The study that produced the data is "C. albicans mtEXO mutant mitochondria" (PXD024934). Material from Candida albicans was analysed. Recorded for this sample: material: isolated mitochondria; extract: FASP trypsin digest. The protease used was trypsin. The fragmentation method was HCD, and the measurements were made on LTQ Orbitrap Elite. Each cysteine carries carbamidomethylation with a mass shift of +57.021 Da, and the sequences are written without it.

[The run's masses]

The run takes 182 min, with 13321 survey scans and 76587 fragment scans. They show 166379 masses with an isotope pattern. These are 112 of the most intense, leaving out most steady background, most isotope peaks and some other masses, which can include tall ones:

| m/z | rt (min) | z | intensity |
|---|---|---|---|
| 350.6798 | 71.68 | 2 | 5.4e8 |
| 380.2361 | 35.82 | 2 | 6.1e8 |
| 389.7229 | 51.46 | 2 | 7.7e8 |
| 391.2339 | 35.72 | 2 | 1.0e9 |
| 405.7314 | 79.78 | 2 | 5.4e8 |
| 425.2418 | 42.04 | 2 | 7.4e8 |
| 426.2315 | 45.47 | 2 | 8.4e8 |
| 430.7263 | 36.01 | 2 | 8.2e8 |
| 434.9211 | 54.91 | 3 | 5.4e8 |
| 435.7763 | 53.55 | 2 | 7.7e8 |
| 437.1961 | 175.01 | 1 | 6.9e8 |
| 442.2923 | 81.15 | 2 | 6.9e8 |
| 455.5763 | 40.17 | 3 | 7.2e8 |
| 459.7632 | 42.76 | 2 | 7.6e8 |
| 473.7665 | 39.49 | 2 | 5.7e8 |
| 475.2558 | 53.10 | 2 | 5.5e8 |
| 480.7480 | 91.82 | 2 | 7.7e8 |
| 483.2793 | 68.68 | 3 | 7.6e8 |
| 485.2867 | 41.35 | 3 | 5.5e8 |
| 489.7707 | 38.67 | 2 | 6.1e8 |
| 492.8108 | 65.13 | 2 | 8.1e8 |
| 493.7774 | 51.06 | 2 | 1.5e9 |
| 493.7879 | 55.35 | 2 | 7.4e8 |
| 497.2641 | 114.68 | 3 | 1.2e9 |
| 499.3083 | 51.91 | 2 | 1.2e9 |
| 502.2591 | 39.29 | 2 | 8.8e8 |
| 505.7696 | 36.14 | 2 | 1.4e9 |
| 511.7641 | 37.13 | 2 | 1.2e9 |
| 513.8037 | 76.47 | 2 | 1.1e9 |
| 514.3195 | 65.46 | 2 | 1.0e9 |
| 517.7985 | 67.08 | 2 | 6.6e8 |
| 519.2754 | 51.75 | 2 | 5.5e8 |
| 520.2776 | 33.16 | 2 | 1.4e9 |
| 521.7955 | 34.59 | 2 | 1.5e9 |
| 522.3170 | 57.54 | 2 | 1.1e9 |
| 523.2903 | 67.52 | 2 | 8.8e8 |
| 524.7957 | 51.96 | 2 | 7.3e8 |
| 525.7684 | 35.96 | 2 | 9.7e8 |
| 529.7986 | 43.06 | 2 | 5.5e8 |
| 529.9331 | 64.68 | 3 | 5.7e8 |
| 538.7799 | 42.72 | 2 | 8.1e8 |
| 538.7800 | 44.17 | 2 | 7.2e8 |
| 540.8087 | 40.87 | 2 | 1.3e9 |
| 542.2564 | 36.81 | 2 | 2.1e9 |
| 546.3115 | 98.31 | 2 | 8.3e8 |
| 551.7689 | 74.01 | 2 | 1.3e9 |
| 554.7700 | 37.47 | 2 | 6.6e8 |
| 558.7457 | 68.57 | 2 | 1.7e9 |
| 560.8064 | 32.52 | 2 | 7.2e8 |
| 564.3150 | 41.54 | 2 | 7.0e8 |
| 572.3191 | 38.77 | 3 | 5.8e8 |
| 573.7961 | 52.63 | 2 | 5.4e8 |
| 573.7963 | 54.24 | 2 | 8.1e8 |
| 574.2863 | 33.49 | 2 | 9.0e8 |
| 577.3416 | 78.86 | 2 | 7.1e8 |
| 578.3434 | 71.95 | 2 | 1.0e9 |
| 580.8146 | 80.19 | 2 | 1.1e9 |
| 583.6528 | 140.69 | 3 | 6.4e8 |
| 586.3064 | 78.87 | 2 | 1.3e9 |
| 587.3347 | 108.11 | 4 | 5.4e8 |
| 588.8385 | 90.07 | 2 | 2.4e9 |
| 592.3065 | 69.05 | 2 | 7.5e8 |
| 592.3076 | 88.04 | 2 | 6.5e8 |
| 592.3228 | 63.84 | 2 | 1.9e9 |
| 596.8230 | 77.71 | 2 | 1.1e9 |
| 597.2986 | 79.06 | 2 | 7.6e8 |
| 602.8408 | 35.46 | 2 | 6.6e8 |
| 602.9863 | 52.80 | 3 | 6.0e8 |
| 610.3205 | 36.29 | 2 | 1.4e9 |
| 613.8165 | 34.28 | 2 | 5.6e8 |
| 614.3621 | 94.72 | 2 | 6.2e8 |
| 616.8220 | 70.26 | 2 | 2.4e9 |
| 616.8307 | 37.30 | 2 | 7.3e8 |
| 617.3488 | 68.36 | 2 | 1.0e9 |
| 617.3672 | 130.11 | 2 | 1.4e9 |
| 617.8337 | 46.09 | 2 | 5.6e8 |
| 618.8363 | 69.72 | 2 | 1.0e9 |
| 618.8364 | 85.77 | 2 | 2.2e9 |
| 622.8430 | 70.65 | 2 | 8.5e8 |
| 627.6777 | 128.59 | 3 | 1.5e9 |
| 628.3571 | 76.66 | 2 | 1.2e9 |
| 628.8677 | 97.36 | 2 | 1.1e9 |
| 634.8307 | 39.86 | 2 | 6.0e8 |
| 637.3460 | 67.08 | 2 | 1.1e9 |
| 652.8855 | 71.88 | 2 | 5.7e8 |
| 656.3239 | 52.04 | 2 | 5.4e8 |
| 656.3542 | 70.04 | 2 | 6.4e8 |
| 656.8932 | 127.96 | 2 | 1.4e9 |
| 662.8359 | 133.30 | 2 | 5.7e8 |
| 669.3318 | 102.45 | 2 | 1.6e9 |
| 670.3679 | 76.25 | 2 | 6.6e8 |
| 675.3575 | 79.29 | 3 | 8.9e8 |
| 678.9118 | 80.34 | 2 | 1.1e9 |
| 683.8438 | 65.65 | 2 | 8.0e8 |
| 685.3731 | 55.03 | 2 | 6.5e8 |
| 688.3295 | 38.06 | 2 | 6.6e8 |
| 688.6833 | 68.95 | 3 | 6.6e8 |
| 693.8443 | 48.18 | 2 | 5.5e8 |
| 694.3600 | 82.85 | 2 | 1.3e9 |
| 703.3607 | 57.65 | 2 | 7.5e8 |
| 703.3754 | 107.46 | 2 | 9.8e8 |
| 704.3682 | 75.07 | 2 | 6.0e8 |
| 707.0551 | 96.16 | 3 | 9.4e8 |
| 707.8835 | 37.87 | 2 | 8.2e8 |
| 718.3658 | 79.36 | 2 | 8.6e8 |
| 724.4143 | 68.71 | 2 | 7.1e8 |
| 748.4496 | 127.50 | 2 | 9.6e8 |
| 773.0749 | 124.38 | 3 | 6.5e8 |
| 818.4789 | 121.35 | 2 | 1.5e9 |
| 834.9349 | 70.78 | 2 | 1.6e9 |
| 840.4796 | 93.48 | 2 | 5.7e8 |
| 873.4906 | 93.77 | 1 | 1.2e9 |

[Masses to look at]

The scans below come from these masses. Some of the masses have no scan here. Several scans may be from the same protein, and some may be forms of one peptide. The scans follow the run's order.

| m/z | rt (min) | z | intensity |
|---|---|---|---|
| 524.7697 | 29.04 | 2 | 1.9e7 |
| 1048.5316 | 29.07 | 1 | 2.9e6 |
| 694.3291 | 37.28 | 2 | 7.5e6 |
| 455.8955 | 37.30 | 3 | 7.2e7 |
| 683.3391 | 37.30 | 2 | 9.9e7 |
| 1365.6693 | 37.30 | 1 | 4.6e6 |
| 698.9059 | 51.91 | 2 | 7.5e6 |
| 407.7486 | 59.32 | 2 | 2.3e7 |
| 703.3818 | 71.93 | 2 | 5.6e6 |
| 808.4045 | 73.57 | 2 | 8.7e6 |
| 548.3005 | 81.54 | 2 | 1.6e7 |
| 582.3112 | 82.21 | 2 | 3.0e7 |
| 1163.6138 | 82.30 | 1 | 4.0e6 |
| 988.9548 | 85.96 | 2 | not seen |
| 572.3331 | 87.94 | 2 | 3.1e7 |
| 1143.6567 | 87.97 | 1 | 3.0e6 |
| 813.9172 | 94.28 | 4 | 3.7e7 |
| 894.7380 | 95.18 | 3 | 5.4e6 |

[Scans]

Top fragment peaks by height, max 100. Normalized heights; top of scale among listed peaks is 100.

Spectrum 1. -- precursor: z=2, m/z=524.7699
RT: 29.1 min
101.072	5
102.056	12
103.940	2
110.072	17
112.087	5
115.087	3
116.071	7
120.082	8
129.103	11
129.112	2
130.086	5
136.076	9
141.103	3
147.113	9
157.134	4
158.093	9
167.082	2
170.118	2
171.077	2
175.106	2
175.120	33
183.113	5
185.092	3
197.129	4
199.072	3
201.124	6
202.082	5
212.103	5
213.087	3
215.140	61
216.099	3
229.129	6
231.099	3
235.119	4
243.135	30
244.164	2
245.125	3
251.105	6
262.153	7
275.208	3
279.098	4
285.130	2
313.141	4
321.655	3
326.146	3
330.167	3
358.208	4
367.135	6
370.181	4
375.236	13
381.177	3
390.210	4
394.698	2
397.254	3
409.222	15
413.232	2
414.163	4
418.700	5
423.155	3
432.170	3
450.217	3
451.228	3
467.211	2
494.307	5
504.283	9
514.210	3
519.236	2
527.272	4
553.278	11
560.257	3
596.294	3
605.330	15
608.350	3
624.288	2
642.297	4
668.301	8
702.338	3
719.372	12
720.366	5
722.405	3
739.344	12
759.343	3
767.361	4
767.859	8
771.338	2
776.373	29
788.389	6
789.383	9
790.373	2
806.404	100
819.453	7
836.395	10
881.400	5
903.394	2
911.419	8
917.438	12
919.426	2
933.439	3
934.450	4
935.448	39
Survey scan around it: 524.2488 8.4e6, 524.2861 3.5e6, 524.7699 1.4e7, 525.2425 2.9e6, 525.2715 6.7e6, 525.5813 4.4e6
Identified fragments: {"175.120": "y1+ +R", "262.153": "y2+ +S", "375.236": "y3+ +L", "504.283": "y4+ +E", "605.330": "y5+ +T", "719.372": "y6+ +N", "806.404": "y7+ +S", "935.448": "y8+ +E", "243.135": "b2+ +IE", "330.167": "b3+ +S", "158.093": "y1-NH3+", "245.125": "y2-NH3+", "358.208": "y3-NH3+", "788.389": "y7-H2O+", "789.383": "y7-NH3+", "394.698": "y7-H2O++", "917.438": "y8-H2O+", "215.140": "a2+", "183.113": "internal LS-H2O", "201.124": "internal LS", "202.082": "internal SN", "213.087": "internal TE-H2O", "216.099": "internal NT", "231.099": "internal TE", "102.056": "E immonium", "112.087": "R-NH3 immonium"}
Possible identities:
1. IESNTELSR (confidence 99%)

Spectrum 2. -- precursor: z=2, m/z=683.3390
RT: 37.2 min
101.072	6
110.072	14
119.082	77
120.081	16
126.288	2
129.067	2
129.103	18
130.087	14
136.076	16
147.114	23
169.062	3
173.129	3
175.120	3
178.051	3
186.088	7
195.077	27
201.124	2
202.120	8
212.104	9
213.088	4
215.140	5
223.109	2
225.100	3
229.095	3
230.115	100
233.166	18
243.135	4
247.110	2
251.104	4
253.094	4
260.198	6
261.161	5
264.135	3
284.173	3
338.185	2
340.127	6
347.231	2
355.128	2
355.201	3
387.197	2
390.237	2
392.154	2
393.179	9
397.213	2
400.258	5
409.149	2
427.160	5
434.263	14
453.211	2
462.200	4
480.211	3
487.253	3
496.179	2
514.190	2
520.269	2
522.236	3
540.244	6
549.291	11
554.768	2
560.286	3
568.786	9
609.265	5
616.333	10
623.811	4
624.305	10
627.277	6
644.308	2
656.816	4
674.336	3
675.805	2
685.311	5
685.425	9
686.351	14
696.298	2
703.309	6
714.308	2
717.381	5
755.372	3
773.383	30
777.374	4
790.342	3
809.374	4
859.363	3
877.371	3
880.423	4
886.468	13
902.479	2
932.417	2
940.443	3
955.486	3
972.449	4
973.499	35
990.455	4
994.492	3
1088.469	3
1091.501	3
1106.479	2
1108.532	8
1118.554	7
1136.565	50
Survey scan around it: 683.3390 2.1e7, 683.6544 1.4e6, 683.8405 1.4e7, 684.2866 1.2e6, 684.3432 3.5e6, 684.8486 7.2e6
Identified fragments: {"147.114": "y1+ +K", "260.198": "y2+ +L", "347.231": "y3+ +S", "434.263": "y4+ +S", "549.291": "y5+ +D", "686.351": "y6+ +H", "773.383": "y7+ +S", "387.197": "y7++", "886.468": "y8+ +L", "973.499": "y9+ +S", "487.253": "y9++", "1136.565": "y10+ +Y", "568.786": "y10++", "230.115": "b2+ +TQ", "393.179": "b3+ +Y", "480.211": "b4+ +S", "932.417": "b8+", "1106.479": "b10+ +SS", "129.103": "y1-H2O+", "130.087": "y1-NH3+", "755.372": "y7-H2O+", "955.486": "y9-H2O+", "1118.554": "y10-H2O+", "623.811": "y11-H2O++", "624.305": "y11-NH3++", "212.104": "b2-H2O+", "213.088": "b2-NH3+", "462.200": "b4-H2O+", "1088.469": "b10-H2O+", "202.120": "a2+", "674.336": "p-H2O++", "173.129": "internal SL-CO", "201.124": "internal SL", "223.109": "internal YS-CO", "225.100": "internal SH", "251.104": "internal YS", "253.094": "internal HD", "338.185": "internal LSH", "340.127": "internal SHD", "427.160": "internal SHDS", "453.211": "internal LSHD", "101.072": "Q immonium", "110.072": "H immonium", "136.076": "Y immonium"}
Possible identities:
1. TQYSLSHDSSLK (confidence 99%)

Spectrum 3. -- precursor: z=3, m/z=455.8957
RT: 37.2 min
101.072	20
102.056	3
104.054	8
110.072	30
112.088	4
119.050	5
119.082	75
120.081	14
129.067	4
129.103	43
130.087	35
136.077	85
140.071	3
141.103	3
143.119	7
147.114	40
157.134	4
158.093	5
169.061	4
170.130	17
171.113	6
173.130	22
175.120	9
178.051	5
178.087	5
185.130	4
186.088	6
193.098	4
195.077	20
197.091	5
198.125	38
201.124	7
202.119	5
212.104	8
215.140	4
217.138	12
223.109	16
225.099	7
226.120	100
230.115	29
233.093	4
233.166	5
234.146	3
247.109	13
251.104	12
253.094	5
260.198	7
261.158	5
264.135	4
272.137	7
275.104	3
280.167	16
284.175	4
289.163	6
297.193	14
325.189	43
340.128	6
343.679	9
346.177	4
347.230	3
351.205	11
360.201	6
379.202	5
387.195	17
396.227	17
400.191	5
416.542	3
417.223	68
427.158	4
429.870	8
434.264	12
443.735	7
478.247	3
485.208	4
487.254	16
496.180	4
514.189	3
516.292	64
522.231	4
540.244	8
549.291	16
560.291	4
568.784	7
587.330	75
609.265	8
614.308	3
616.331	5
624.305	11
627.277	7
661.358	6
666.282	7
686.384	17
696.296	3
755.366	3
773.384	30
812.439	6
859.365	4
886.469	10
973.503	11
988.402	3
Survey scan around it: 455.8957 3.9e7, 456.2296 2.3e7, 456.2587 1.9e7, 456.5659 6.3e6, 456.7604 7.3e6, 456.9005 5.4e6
The same neutral mass as scan 2, at another charge and at about the same time. Shared peaks include scan 2's y4+, y5+, y7+, y7++, y8+, y9+, y9++ and y10++.
Identified fragments: {"147.114": "y1+ +K", "260.198": "y2+ +L", "347.230": "y3+ +S", "434.264": "y4+ +S", "549.291": "y5+ +D", "343.679": "y6++ +H", "773.384": "y7+ +S", "387.195": "y7++", "886.469": "y8+ +L", "443.735": "y8++", "973.503": "y9+ +S", "487.254": "y9++", "568.784": "y10++ +Y", "230.115": "b2+ +TQ", "129.103": "y1-H2O+", "130.087": "y1-NH3+", "755.366": "y7-H2O+", "478.247": "y9-H2O++", "624.305": "y11-NH3++", "212.104": "b2-H2O+", "400.191": "b7-H2O++", "202.119": "a2+", "340.128": "internal SHD", "427.158": "internal SHDS", "101.072": "Q immonium", "110.072": "H immonium", "136.077": "Y immonium"}
Possible identities:
1. TQYSLSHDSSLK (confidence 99%)

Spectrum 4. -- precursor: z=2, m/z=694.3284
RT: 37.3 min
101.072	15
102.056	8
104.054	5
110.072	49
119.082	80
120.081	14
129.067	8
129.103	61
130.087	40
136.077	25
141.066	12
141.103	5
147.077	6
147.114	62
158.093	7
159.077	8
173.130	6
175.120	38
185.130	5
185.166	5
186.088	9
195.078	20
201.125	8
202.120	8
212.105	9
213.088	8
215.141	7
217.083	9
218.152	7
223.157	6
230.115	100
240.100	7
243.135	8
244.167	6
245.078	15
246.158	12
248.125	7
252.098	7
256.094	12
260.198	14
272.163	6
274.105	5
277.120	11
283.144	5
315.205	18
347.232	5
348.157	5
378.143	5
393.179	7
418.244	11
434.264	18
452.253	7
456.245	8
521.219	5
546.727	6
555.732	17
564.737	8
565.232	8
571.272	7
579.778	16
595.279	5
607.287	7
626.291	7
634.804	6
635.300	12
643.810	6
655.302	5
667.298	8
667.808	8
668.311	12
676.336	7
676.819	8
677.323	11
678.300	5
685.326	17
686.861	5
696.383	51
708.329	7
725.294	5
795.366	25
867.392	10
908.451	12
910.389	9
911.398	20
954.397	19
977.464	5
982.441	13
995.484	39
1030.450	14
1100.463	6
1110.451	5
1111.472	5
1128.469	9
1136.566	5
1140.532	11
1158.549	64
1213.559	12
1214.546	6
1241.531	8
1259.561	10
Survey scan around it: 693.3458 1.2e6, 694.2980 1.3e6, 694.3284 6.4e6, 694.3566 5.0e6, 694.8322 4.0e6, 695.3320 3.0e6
Relative to scan 3, this peptide measures about 21.98 Da heavier. The peaks in common include that scan's b2+, y1+, y2+, y3+ and y4+. Shifted by that mass, divided by the ion's charge: scan 3's y5+ to 571.272, y7+ to 795.366, y8+ to 908.451, y9+ to 995.484, y10++ to 579.778.
Identified fragments: {"147.114": "y1+ +K", "260.198": "y2+ +L", "347.232": "y3+ +S", "434.264": "y4+ +S", "571.272": "y5+ +D[+21.9819]", "708.329": "y6+ +H", "795.366": "y7+ +S", "908.451": "y8+ +L", "995.484": "y9+ +S", "1158.549": "y10+ +Y", "579.778": "y10++", "643.810": "y11++ +Q", "230.115": "b2+ +TQ", "393.179": "b3+ +Y", "954.397": "b8+", "521.219": "b9++ +S", "1128.469": "b10+ +S", "564.737": "b10++", "129.103": "y1-H2O+", "130.087": "y1-NH3+", "977.464": "y9-H2O+", "1140.532": "y10-H2O+", "634.804": "y11-H2O++", "635.300": "y11-NH3++", "212.105": "b2-H2O+", "213.088": "b2-NH3+", "1110.451": "b10-H2O+", "555.732": "b10-H2O++", "202.120": "a2+", "1100.463": "a10+", "685.326": "p-H2O++", "173.130": "internal SL-CO", "201.125": "internal SL", "101.072": "Q immonium", "110.072": "H immonium", "136.077": "Y immonium"}
Possible identities:
1. TQYSLSHDSSLK and a sodium ion in place of a proton (+21.982 Da), position not fixed by the fragments (confidence 90%)

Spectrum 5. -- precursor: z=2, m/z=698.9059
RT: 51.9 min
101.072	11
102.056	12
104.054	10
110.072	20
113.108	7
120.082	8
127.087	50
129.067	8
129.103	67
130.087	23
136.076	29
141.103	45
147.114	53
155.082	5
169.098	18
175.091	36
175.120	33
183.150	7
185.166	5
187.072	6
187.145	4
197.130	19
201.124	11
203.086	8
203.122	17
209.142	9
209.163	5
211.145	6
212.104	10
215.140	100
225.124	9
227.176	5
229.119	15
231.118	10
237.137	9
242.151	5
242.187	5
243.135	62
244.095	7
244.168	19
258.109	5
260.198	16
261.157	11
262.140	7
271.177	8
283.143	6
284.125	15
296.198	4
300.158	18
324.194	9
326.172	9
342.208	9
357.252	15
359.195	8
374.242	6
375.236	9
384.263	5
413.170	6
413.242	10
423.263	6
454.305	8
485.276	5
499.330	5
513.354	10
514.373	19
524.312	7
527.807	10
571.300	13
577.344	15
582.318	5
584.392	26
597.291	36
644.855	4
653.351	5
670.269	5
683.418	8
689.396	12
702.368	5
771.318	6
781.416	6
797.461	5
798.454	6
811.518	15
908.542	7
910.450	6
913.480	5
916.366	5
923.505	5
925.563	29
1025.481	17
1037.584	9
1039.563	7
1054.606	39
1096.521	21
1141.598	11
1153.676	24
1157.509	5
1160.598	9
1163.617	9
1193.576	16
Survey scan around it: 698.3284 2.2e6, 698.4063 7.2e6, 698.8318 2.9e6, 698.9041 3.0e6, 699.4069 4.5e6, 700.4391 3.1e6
Identified fragments: {"147.114": "y1+ +K", "260.198": "y2+ +L", "357.252": "y3+ +P", "513.354": "y4+ +R", "584.392": "y5+ +A", "811.518": "y7+ +NI", "925.563": "y8+ +N", "1054.606": "y9+ +E", "527.807": "y9++", "1153.676": "y10+ +V", "577.344": "y10++", "243.135": "b2+ +EI", "342.208": "b3+ +V", "1039.563": "b9+", "129.103": "y1-H2O+", "130.087": "y1-NH3+", "242.187": "y2-H2O+", "908.542": "y8-NH3+", "1037.584": "y9-NH3+", "225.124": "b2-H2O+", "324.194": "b3-H2O+", "102.056": "a1+", "215.140": "a2+", "689.396": "p-H2O++"}
Possible identities:
1. EIVENNIARPLK selected as M+1 (confidence 99%)

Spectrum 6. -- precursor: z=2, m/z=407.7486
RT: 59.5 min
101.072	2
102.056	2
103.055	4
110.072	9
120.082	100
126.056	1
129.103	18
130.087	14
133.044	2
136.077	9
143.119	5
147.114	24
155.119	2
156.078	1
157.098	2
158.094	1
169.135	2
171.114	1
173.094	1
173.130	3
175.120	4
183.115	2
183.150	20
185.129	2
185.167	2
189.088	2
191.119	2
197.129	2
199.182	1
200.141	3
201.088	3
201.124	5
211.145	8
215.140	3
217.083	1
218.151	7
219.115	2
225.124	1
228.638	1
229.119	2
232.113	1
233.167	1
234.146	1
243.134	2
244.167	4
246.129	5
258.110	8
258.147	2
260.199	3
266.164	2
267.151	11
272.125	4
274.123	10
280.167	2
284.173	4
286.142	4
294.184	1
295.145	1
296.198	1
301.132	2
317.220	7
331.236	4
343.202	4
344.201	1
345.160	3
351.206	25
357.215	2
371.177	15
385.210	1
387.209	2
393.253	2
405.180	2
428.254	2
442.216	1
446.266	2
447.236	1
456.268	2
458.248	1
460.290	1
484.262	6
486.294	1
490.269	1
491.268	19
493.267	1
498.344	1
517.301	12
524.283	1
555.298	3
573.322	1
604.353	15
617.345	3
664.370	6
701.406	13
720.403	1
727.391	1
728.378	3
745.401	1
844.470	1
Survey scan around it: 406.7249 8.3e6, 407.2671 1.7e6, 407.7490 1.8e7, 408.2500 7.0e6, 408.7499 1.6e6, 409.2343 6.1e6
Identified fragments: {"147.114": "y1+ +K", "218.151": "y2+ +A", "331.236": "y3+ +I", "491.268": "y4+ +C", "604.353": "y5+ +I", "701.406": "y6+ +P", "351.206": "y6++", "211.145": "b2+ +LP", "484.262": "b4+ +IC", "129.103": "y1-H2O+", "130.087": "y1-NH3+", "200.141": "y2-H2O+", "201.124": "y2-NH3+", "183.150": "a2+", "456.268": "a4+", "345.160": "internal CIA", "371.177": "internal PIC", "387.209": "internal ICI", "458.248": "internal ICIA", "555.298": "internal PICIA", "133.044": "C(cam) immonium"}
Possible identities:
1. LPICIAK (confidence 99%)
Looks chimeric with: FFAEGIK/2 at m/z 406.22, with y2+ 260.199, b2+ 295.145, y3+ 317.220, y4+ 446.266, y5+ 517.301, y6+ 664.370

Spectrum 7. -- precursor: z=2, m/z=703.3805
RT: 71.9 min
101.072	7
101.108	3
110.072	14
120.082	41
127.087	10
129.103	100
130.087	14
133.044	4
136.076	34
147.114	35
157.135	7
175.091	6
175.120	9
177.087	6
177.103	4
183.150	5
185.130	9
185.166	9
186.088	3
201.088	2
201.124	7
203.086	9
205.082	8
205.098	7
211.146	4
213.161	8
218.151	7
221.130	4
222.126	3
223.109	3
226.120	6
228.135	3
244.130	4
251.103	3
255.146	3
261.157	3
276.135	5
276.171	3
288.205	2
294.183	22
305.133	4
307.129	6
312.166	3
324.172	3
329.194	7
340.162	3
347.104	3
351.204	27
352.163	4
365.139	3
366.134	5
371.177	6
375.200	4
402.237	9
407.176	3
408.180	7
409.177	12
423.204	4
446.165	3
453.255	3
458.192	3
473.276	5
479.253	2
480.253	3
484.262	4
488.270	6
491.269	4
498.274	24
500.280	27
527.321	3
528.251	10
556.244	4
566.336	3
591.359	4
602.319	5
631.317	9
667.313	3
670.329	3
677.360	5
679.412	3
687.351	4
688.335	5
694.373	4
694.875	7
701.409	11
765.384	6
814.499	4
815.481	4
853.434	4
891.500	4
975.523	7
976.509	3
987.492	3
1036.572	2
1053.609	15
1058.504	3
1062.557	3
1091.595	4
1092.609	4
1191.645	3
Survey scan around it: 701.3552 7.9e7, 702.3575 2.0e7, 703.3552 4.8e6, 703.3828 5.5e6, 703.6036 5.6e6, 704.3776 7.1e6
Against scan 6, the neutral mass is about 591.26 Da heavier. The peaks in common include scan 6's y1+, y2+, y4+, y6+ and y6++.
Identified fragments: {"147.114": "y1+ +K", "218.151": "y2+ +A", "491.269": "y4+ +CI", "701.409": "y6+ +PI", "351.204": "y6++", "814.499": "y7+ +L", "186.088": "b2+ +QG", "129.103": "y1-H2O+", "130.087": "y1-NH3+", "201.124": "y2-NH3+", "602.319": "y10-NH3++", "446.165": "b4-H2O+", "687.351": "b6-H2O+", "688.335": "b6-NH3+", "1058.504": "b9-NH3+", "101.072": "a1+", "694.373": "p-H2O++", "694.875": "p-NH3++", "371.177": "internal PIC", "484.262": "internal LPIC", "101.108": "K immonium", "133.044": "C(cam) immonium", "136.076": "Y immonium"}
Possible identities:
1. QGYDKLPICIAK (confidence 65%)

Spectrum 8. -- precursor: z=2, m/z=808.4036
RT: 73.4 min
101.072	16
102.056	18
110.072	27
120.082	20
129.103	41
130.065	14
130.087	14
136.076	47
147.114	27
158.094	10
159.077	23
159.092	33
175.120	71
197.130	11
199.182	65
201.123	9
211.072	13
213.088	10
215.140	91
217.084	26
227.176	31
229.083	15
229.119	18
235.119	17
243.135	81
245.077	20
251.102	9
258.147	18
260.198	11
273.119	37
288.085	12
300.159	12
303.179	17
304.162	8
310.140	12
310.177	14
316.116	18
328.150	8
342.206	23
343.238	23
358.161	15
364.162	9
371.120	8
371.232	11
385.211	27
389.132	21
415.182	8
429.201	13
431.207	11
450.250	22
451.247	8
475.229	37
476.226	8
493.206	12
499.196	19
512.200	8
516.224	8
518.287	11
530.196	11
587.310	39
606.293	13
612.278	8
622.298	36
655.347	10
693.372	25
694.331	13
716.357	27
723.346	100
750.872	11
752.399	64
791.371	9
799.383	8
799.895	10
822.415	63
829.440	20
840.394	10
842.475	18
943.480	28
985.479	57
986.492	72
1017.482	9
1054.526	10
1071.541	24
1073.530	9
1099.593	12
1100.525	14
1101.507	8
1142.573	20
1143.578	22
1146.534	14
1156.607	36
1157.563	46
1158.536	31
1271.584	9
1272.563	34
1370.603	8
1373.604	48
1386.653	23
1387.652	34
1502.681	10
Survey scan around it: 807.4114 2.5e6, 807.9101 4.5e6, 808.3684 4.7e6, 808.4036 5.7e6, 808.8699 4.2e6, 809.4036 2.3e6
Identified fragments: {"147.114": "y1+ +K", "260.198": "y2+ +L", "518.287": "y4+ +EE", "655.347": "y5+ +H", "752.399": "y6+ +P", "986.492": "y8+ +YA", "1099.593": "y9+ +I", "1156.607": "y10+ +G", "159.077": "b2+ +TG", "273.119": "b3+ +N", "516.224": "b5+ +WG", "129.103": "y1-H2O+", "130.087": "y1-NH3+", "371.232": "y3-H2O+", "499.196": "b5-NH3+", "612.278": "b6-NH3+", "799.383": "p-NH3++", "364.162": "internal PHE", "493.206": "internal PHEE", "606.293": "internal PHEEL", "102.056": "E immonium", "110.072": "H immonium", "136.076": "Y immonium", "159.092": "W immonium"}
Possible identities:
1. TGNWGIYAPHEELK selected as M+1 (confidence 99%)

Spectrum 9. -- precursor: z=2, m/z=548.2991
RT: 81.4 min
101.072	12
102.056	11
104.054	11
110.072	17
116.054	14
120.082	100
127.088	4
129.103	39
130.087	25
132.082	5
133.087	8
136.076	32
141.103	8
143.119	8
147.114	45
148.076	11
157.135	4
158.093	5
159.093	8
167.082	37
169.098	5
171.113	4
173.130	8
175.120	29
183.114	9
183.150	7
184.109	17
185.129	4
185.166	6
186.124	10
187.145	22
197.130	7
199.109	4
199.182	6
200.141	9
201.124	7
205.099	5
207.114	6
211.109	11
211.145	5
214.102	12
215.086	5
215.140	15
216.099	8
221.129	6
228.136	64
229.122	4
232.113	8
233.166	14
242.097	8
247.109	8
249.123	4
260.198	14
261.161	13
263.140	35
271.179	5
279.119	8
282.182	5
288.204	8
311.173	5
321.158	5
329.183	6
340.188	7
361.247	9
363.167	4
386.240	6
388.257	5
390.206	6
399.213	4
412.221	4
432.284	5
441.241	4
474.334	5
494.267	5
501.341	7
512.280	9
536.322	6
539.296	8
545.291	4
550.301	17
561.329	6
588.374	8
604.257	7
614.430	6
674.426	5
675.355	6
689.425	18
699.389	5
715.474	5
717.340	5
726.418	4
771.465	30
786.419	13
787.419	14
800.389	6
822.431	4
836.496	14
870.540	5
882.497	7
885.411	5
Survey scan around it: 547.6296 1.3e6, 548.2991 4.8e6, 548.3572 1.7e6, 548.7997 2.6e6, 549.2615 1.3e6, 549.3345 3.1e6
Identified fragments: {"147.114": "y1+ +K", "260.198": "y2+ +I", "361.247": "y3+ +T", "474.334": "y4+ +L", "588.374": "y5+ +N", "689.425": "y6+ +T", "836.496": "y7+ +F", "129.103": "y1-H2O+", "130.087": "y1-NH3+", "242.097": "b2-H2O+", "604.257": "b5-H2O+", "717.340": "b6-H2O+", "101.072": "a1+", "232.113": "a2+", "539.296": "p-H2O++", "311.173": "internal TNL-H2O", "329.183": "internal TNL", "363.167": "internal FTN", "104.054": "M immonium", "120.082": "F immonium"}
Possible identities:
1. QMFTNLTIK (confidence 99%)

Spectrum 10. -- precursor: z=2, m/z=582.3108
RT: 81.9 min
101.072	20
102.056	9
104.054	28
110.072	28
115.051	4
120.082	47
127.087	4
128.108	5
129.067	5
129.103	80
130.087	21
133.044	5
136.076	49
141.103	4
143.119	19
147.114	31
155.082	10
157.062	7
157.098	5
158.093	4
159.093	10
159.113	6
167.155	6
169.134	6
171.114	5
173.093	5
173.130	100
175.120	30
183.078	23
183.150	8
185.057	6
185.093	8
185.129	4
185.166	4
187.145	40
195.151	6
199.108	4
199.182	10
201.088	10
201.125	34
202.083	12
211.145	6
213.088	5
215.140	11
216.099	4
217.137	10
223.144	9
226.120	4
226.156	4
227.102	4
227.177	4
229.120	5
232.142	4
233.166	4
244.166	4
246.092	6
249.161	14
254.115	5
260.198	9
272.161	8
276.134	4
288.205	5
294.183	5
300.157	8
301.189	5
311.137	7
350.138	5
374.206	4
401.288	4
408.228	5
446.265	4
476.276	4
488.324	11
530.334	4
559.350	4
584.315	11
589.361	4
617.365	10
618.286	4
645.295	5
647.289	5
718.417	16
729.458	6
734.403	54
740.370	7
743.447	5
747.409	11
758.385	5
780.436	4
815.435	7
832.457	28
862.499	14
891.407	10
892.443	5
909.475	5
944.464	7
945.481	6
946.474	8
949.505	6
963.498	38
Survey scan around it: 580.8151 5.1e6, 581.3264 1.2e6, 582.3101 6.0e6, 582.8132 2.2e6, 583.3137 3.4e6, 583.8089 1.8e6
Identified fragments: {"175.120": "y1+ +R", "288.205": "y2+ +L", "401.288": "y3+ +L", "488.324": "y4+ +S", "617.365": "y5+ +E", "718.417": "y6+ +T", "832.457": "y7+ +N", "963.498": "y8+ +M", "201.125": "b2+ +SI", "158.093": "y1-NH3+", "815.435": "y7-NH3+", "945.481": "y8-H2O+", "946.474": "y8-NH3+", "173.130": "a2+", "102.056": "E immonium", "104.054": "M immonium"}
Possible identities:
1. SIMNTESLLR (confidence 99%)

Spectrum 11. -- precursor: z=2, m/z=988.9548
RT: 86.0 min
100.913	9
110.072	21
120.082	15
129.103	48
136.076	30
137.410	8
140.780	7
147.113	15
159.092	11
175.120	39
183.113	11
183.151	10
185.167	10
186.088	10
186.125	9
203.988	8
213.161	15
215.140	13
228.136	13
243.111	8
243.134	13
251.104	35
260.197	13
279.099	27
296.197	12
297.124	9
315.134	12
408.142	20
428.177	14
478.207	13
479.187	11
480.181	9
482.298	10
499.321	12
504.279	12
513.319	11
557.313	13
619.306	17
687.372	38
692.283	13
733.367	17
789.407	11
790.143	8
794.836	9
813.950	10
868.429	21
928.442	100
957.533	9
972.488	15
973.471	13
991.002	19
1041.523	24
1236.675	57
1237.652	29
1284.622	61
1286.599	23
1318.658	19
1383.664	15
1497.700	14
Identified fragments: {"175.120": "y1+ +R", "504.279": "y4+ +ELS", "619.306": "y5+ +D", "928.442": "y8+ +PPD", "1041.523": "y9+ +L", "1284.622": "y12+ +GGE", "1383.664": "y13+ +V", "279.099": "b2+ +DY", "408.142": "b3+ +E", "692.283": "b6+ +ANV", "251.104": "a2+", "136.076": "Y immonium"}
Possible identities:
1. DYEANVGGELPPDDELSR selected as M+1 (confidence 99%)

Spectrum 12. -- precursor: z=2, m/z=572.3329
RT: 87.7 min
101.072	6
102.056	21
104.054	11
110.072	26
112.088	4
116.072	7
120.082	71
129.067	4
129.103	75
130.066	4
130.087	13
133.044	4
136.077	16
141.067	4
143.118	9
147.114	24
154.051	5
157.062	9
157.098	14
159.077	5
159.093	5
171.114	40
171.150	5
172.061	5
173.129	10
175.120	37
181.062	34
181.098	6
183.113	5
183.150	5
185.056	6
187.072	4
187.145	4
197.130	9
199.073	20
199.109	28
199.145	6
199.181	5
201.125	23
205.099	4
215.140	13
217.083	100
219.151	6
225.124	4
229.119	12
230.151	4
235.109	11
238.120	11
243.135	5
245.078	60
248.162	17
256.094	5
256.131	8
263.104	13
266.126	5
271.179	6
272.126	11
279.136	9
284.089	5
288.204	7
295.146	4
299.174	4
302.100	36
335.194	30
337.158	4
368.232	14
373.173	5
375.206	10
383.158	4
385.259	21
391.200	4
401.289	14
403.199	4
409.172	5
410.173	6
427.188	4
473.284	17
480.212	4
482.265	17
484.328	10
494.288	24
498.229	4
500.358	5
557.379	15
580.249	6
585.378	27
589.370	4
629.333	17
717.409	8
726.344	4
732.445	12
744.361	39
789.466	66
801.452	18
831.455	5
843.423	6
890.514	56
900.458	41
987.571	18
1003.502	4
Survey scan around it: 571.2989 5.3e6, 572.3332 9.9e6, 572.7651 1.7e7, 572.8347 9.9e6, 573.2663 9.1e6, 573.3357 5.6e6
Identified fragments: {"175.120": "y1+ +R", "288.204": "y2+ +I", "385.259": "y3+ +P", "484.328": "y4+ +V", "585.378": "y5+ +T", "732.445": "y6+ +F", "789.466": "y7+ +G", "890.514": "y8+ +T", "987.571": "y9+ +P", "494.288": "y9++", "157.098": "b2+ +GV", "271.179": "y2-NH3+", "368.232": "y3-NH3+", "129.103": "a2+", "238.120": "internal PTG-H2O", "256.131": "internal PTG", "403.199": "internal PTGF", "112.088": "R-NH3 immonium", "120.082": "F immonium"}
Possible identities:
1. GVPTGFTVPIR (confidence 99%)
Looks chimeric with: DEGVDFFSTK/2 at m/z 572.76, with y1+ 147.114, b2+ 245.078, y2+ 248.162, b3+ 302.100, y3+ 335.194, y4+ 482.265, y5+ 629.333, y6+ 744.361, y8+ 900.458

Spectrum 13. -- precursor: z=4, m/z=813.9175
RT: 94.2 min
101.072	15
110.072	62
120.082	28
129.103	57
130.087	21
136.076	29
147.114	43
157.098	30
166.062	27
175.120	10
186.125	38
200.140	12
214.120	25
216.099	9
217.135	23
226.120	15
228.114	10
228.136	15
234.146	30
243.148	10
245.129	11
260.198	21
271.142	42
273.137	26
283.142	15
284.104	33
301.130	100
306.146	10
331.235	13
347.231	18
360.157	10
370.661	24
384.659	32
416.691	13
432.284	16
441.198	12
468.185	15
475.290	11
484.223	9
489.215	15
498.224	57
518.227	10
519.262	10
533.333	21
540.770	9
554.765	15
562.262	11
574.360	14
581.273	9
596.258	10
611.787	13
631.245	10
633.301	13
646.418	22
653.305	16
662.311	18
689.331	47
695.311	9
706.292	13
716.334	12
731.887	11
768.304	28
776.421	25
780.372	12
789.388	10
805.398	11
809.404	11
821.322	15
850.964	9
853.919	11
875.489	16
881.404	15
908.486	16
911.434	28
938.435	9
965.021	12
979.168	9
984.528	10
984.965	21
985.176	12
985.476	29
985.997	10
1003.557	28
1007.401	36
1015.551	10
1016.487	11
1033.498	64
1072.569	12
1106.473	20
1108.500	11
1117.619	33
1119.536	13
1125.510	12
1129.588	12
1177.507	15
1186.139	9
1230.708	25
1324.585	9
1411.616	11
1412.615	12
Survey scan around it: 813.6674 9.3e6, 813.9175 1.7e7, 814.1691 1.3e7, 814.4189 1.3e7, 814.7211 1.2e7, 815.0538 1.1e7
Identified fragments: no ion series assigned
Possible identities: not identified
Part of the spectrum fits: NVSFAVWDCGGQER/2 at m/z 812.87, with y1+ 175.120, b2+ 214.120, y6+ 706.292, y7+ 821.322, y8+ 1007.401, y9+ 1106.473, y10+ 1177.507

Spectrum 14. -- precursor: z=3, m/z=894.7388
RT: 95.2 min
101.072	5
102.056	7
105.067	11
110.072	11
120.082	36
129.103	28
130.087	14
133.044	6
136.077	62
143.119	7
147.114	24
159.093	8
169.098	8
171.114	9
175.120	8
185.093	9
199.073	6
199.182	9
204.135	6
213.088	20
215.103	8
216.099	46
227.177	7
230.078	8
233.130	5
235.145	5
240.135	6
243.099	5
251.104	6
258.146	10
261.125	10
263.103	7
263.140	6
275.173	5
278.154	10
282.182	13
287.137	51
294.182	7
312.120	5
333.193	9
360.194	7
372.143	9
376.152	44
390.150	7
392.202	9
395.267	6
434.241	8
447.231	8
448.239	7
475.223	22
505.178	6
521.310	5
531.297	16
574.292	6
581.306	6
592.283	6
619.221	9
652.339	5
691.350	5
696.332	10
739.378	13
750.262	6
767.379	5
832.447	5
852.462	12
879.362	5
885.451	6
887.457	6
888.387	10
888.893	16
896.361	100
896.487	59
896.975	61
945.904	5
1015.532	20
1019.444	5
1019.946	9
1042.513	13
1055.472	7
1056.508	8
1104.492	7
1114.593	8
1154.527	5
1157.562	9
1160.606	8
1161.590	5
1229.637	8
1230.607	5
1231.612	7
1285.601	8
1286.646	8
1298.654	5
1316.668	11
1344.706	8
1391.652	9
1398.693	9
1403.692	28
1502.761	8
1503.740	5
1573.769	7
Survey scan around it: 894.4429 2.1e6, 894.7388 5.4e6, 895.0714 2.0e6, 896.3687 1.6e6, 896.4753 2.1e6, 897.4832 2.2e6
Identified fragments: {"147.114": "y1+ +K", "333.193": "y2+ +W", "434.241": "y3+ +T", "531.297": "y4+ +P", "1042.513": "y8+", "1391.652": "y11+ +PDH", "696.332": "y11++", "888.387": "y15++", "945.904": "y16++ +D", "1019.444": "y17++ +F", "1104.492": "y19++ +VA", "213.088": "b2+ +DP", "376.152": "b3+ +Y", "475.223": "b4+ +V", "574.292": "b5+ +V", "129.103": "y1-H2O+", "130.087": "y1-NH3+", "185.093": "a2+", "360.194": "internal PYV", "110.072": "H immonium", "120.082": "F immonium", "136.077": "Y immonium", "159.093": "W immonium", "888.893": "y15++ 13C", "1019.946": "y17++ 13C"}
Possible identities:
1. DPYVVAFDGPDDPDHPHNYPTWK (confidence 99%)

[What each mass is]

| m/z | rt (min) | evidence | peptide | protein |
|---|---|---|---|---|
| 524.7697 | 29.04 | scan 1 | IESNTELSR | FLU1 |
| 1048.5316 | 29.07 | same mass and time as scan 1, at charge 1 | IESNTELSR | FLU1 |
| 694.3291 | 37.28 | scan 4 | TQYSLSHDSSLK, carrying a sodium ion in place of a proton (+21.982 Da) at an undetermined site | MIS12 |
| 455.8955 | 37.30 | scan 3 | TQYSLSHDSSLK | MIS12 |
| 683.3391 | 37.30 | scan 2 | TQYSLSHDSSLK | MIS12 |
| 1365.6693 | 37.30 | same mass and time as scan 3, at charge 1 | TQYSLSHDSSLK | MIS12 |
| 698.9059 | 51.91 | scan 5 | EIVENNIARPLK selected as M+1 | FLU1 |
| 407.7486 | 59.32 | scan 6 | LPICIAK | MIS12 |
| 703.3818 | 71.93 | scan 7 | QGYDKLPICIAK (uncertain) | MIS12, if the peptide is right |
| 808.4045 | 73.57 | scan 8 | TGNWGIYAPHEELK selected as M+1 | FLU1 |
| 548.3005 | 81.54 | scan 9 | QMFTNLTIK | FLU1 |
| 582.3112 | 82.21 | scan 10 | SIMNTESLLR | FLU1 |
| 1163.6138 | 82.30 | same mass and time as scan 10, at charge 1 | SIMNTESLLR | FLU1 |
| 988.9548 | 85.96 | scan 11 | DYEANVGGELPPDDELSR selected as M+1 | FLU1 |
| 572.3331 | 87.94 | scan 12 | GVPTGFTVPIR | MIS12 |
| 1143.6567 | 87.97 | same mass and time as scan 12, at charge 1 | GVPTGFTVPIR | MIS12 |
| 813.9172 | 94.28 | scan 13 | not assigned | - |
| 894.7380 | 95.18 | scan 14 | DPYVVAFDGPDDPDHPHNYPTWK | FLU1 |

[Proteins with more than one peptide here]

- Scans 1, 5, 8, 9, 10, 11 and 14: 7 peptides of Major facilitator superfamily multidrug transporter FLU1 (FLU1, G1UB37). These scans cover residues 75-101, 106-115, 141-163, 363-376, 381-392 and 564-572 of its 610 residues.
- Scans 2, 3, 4, 6 and 12: 3 peptides of Mis12p (MIS12, A0A1D8PRL4). These scans cover residues 951-980 of its 1025 residues. Scan 7 may belong here too.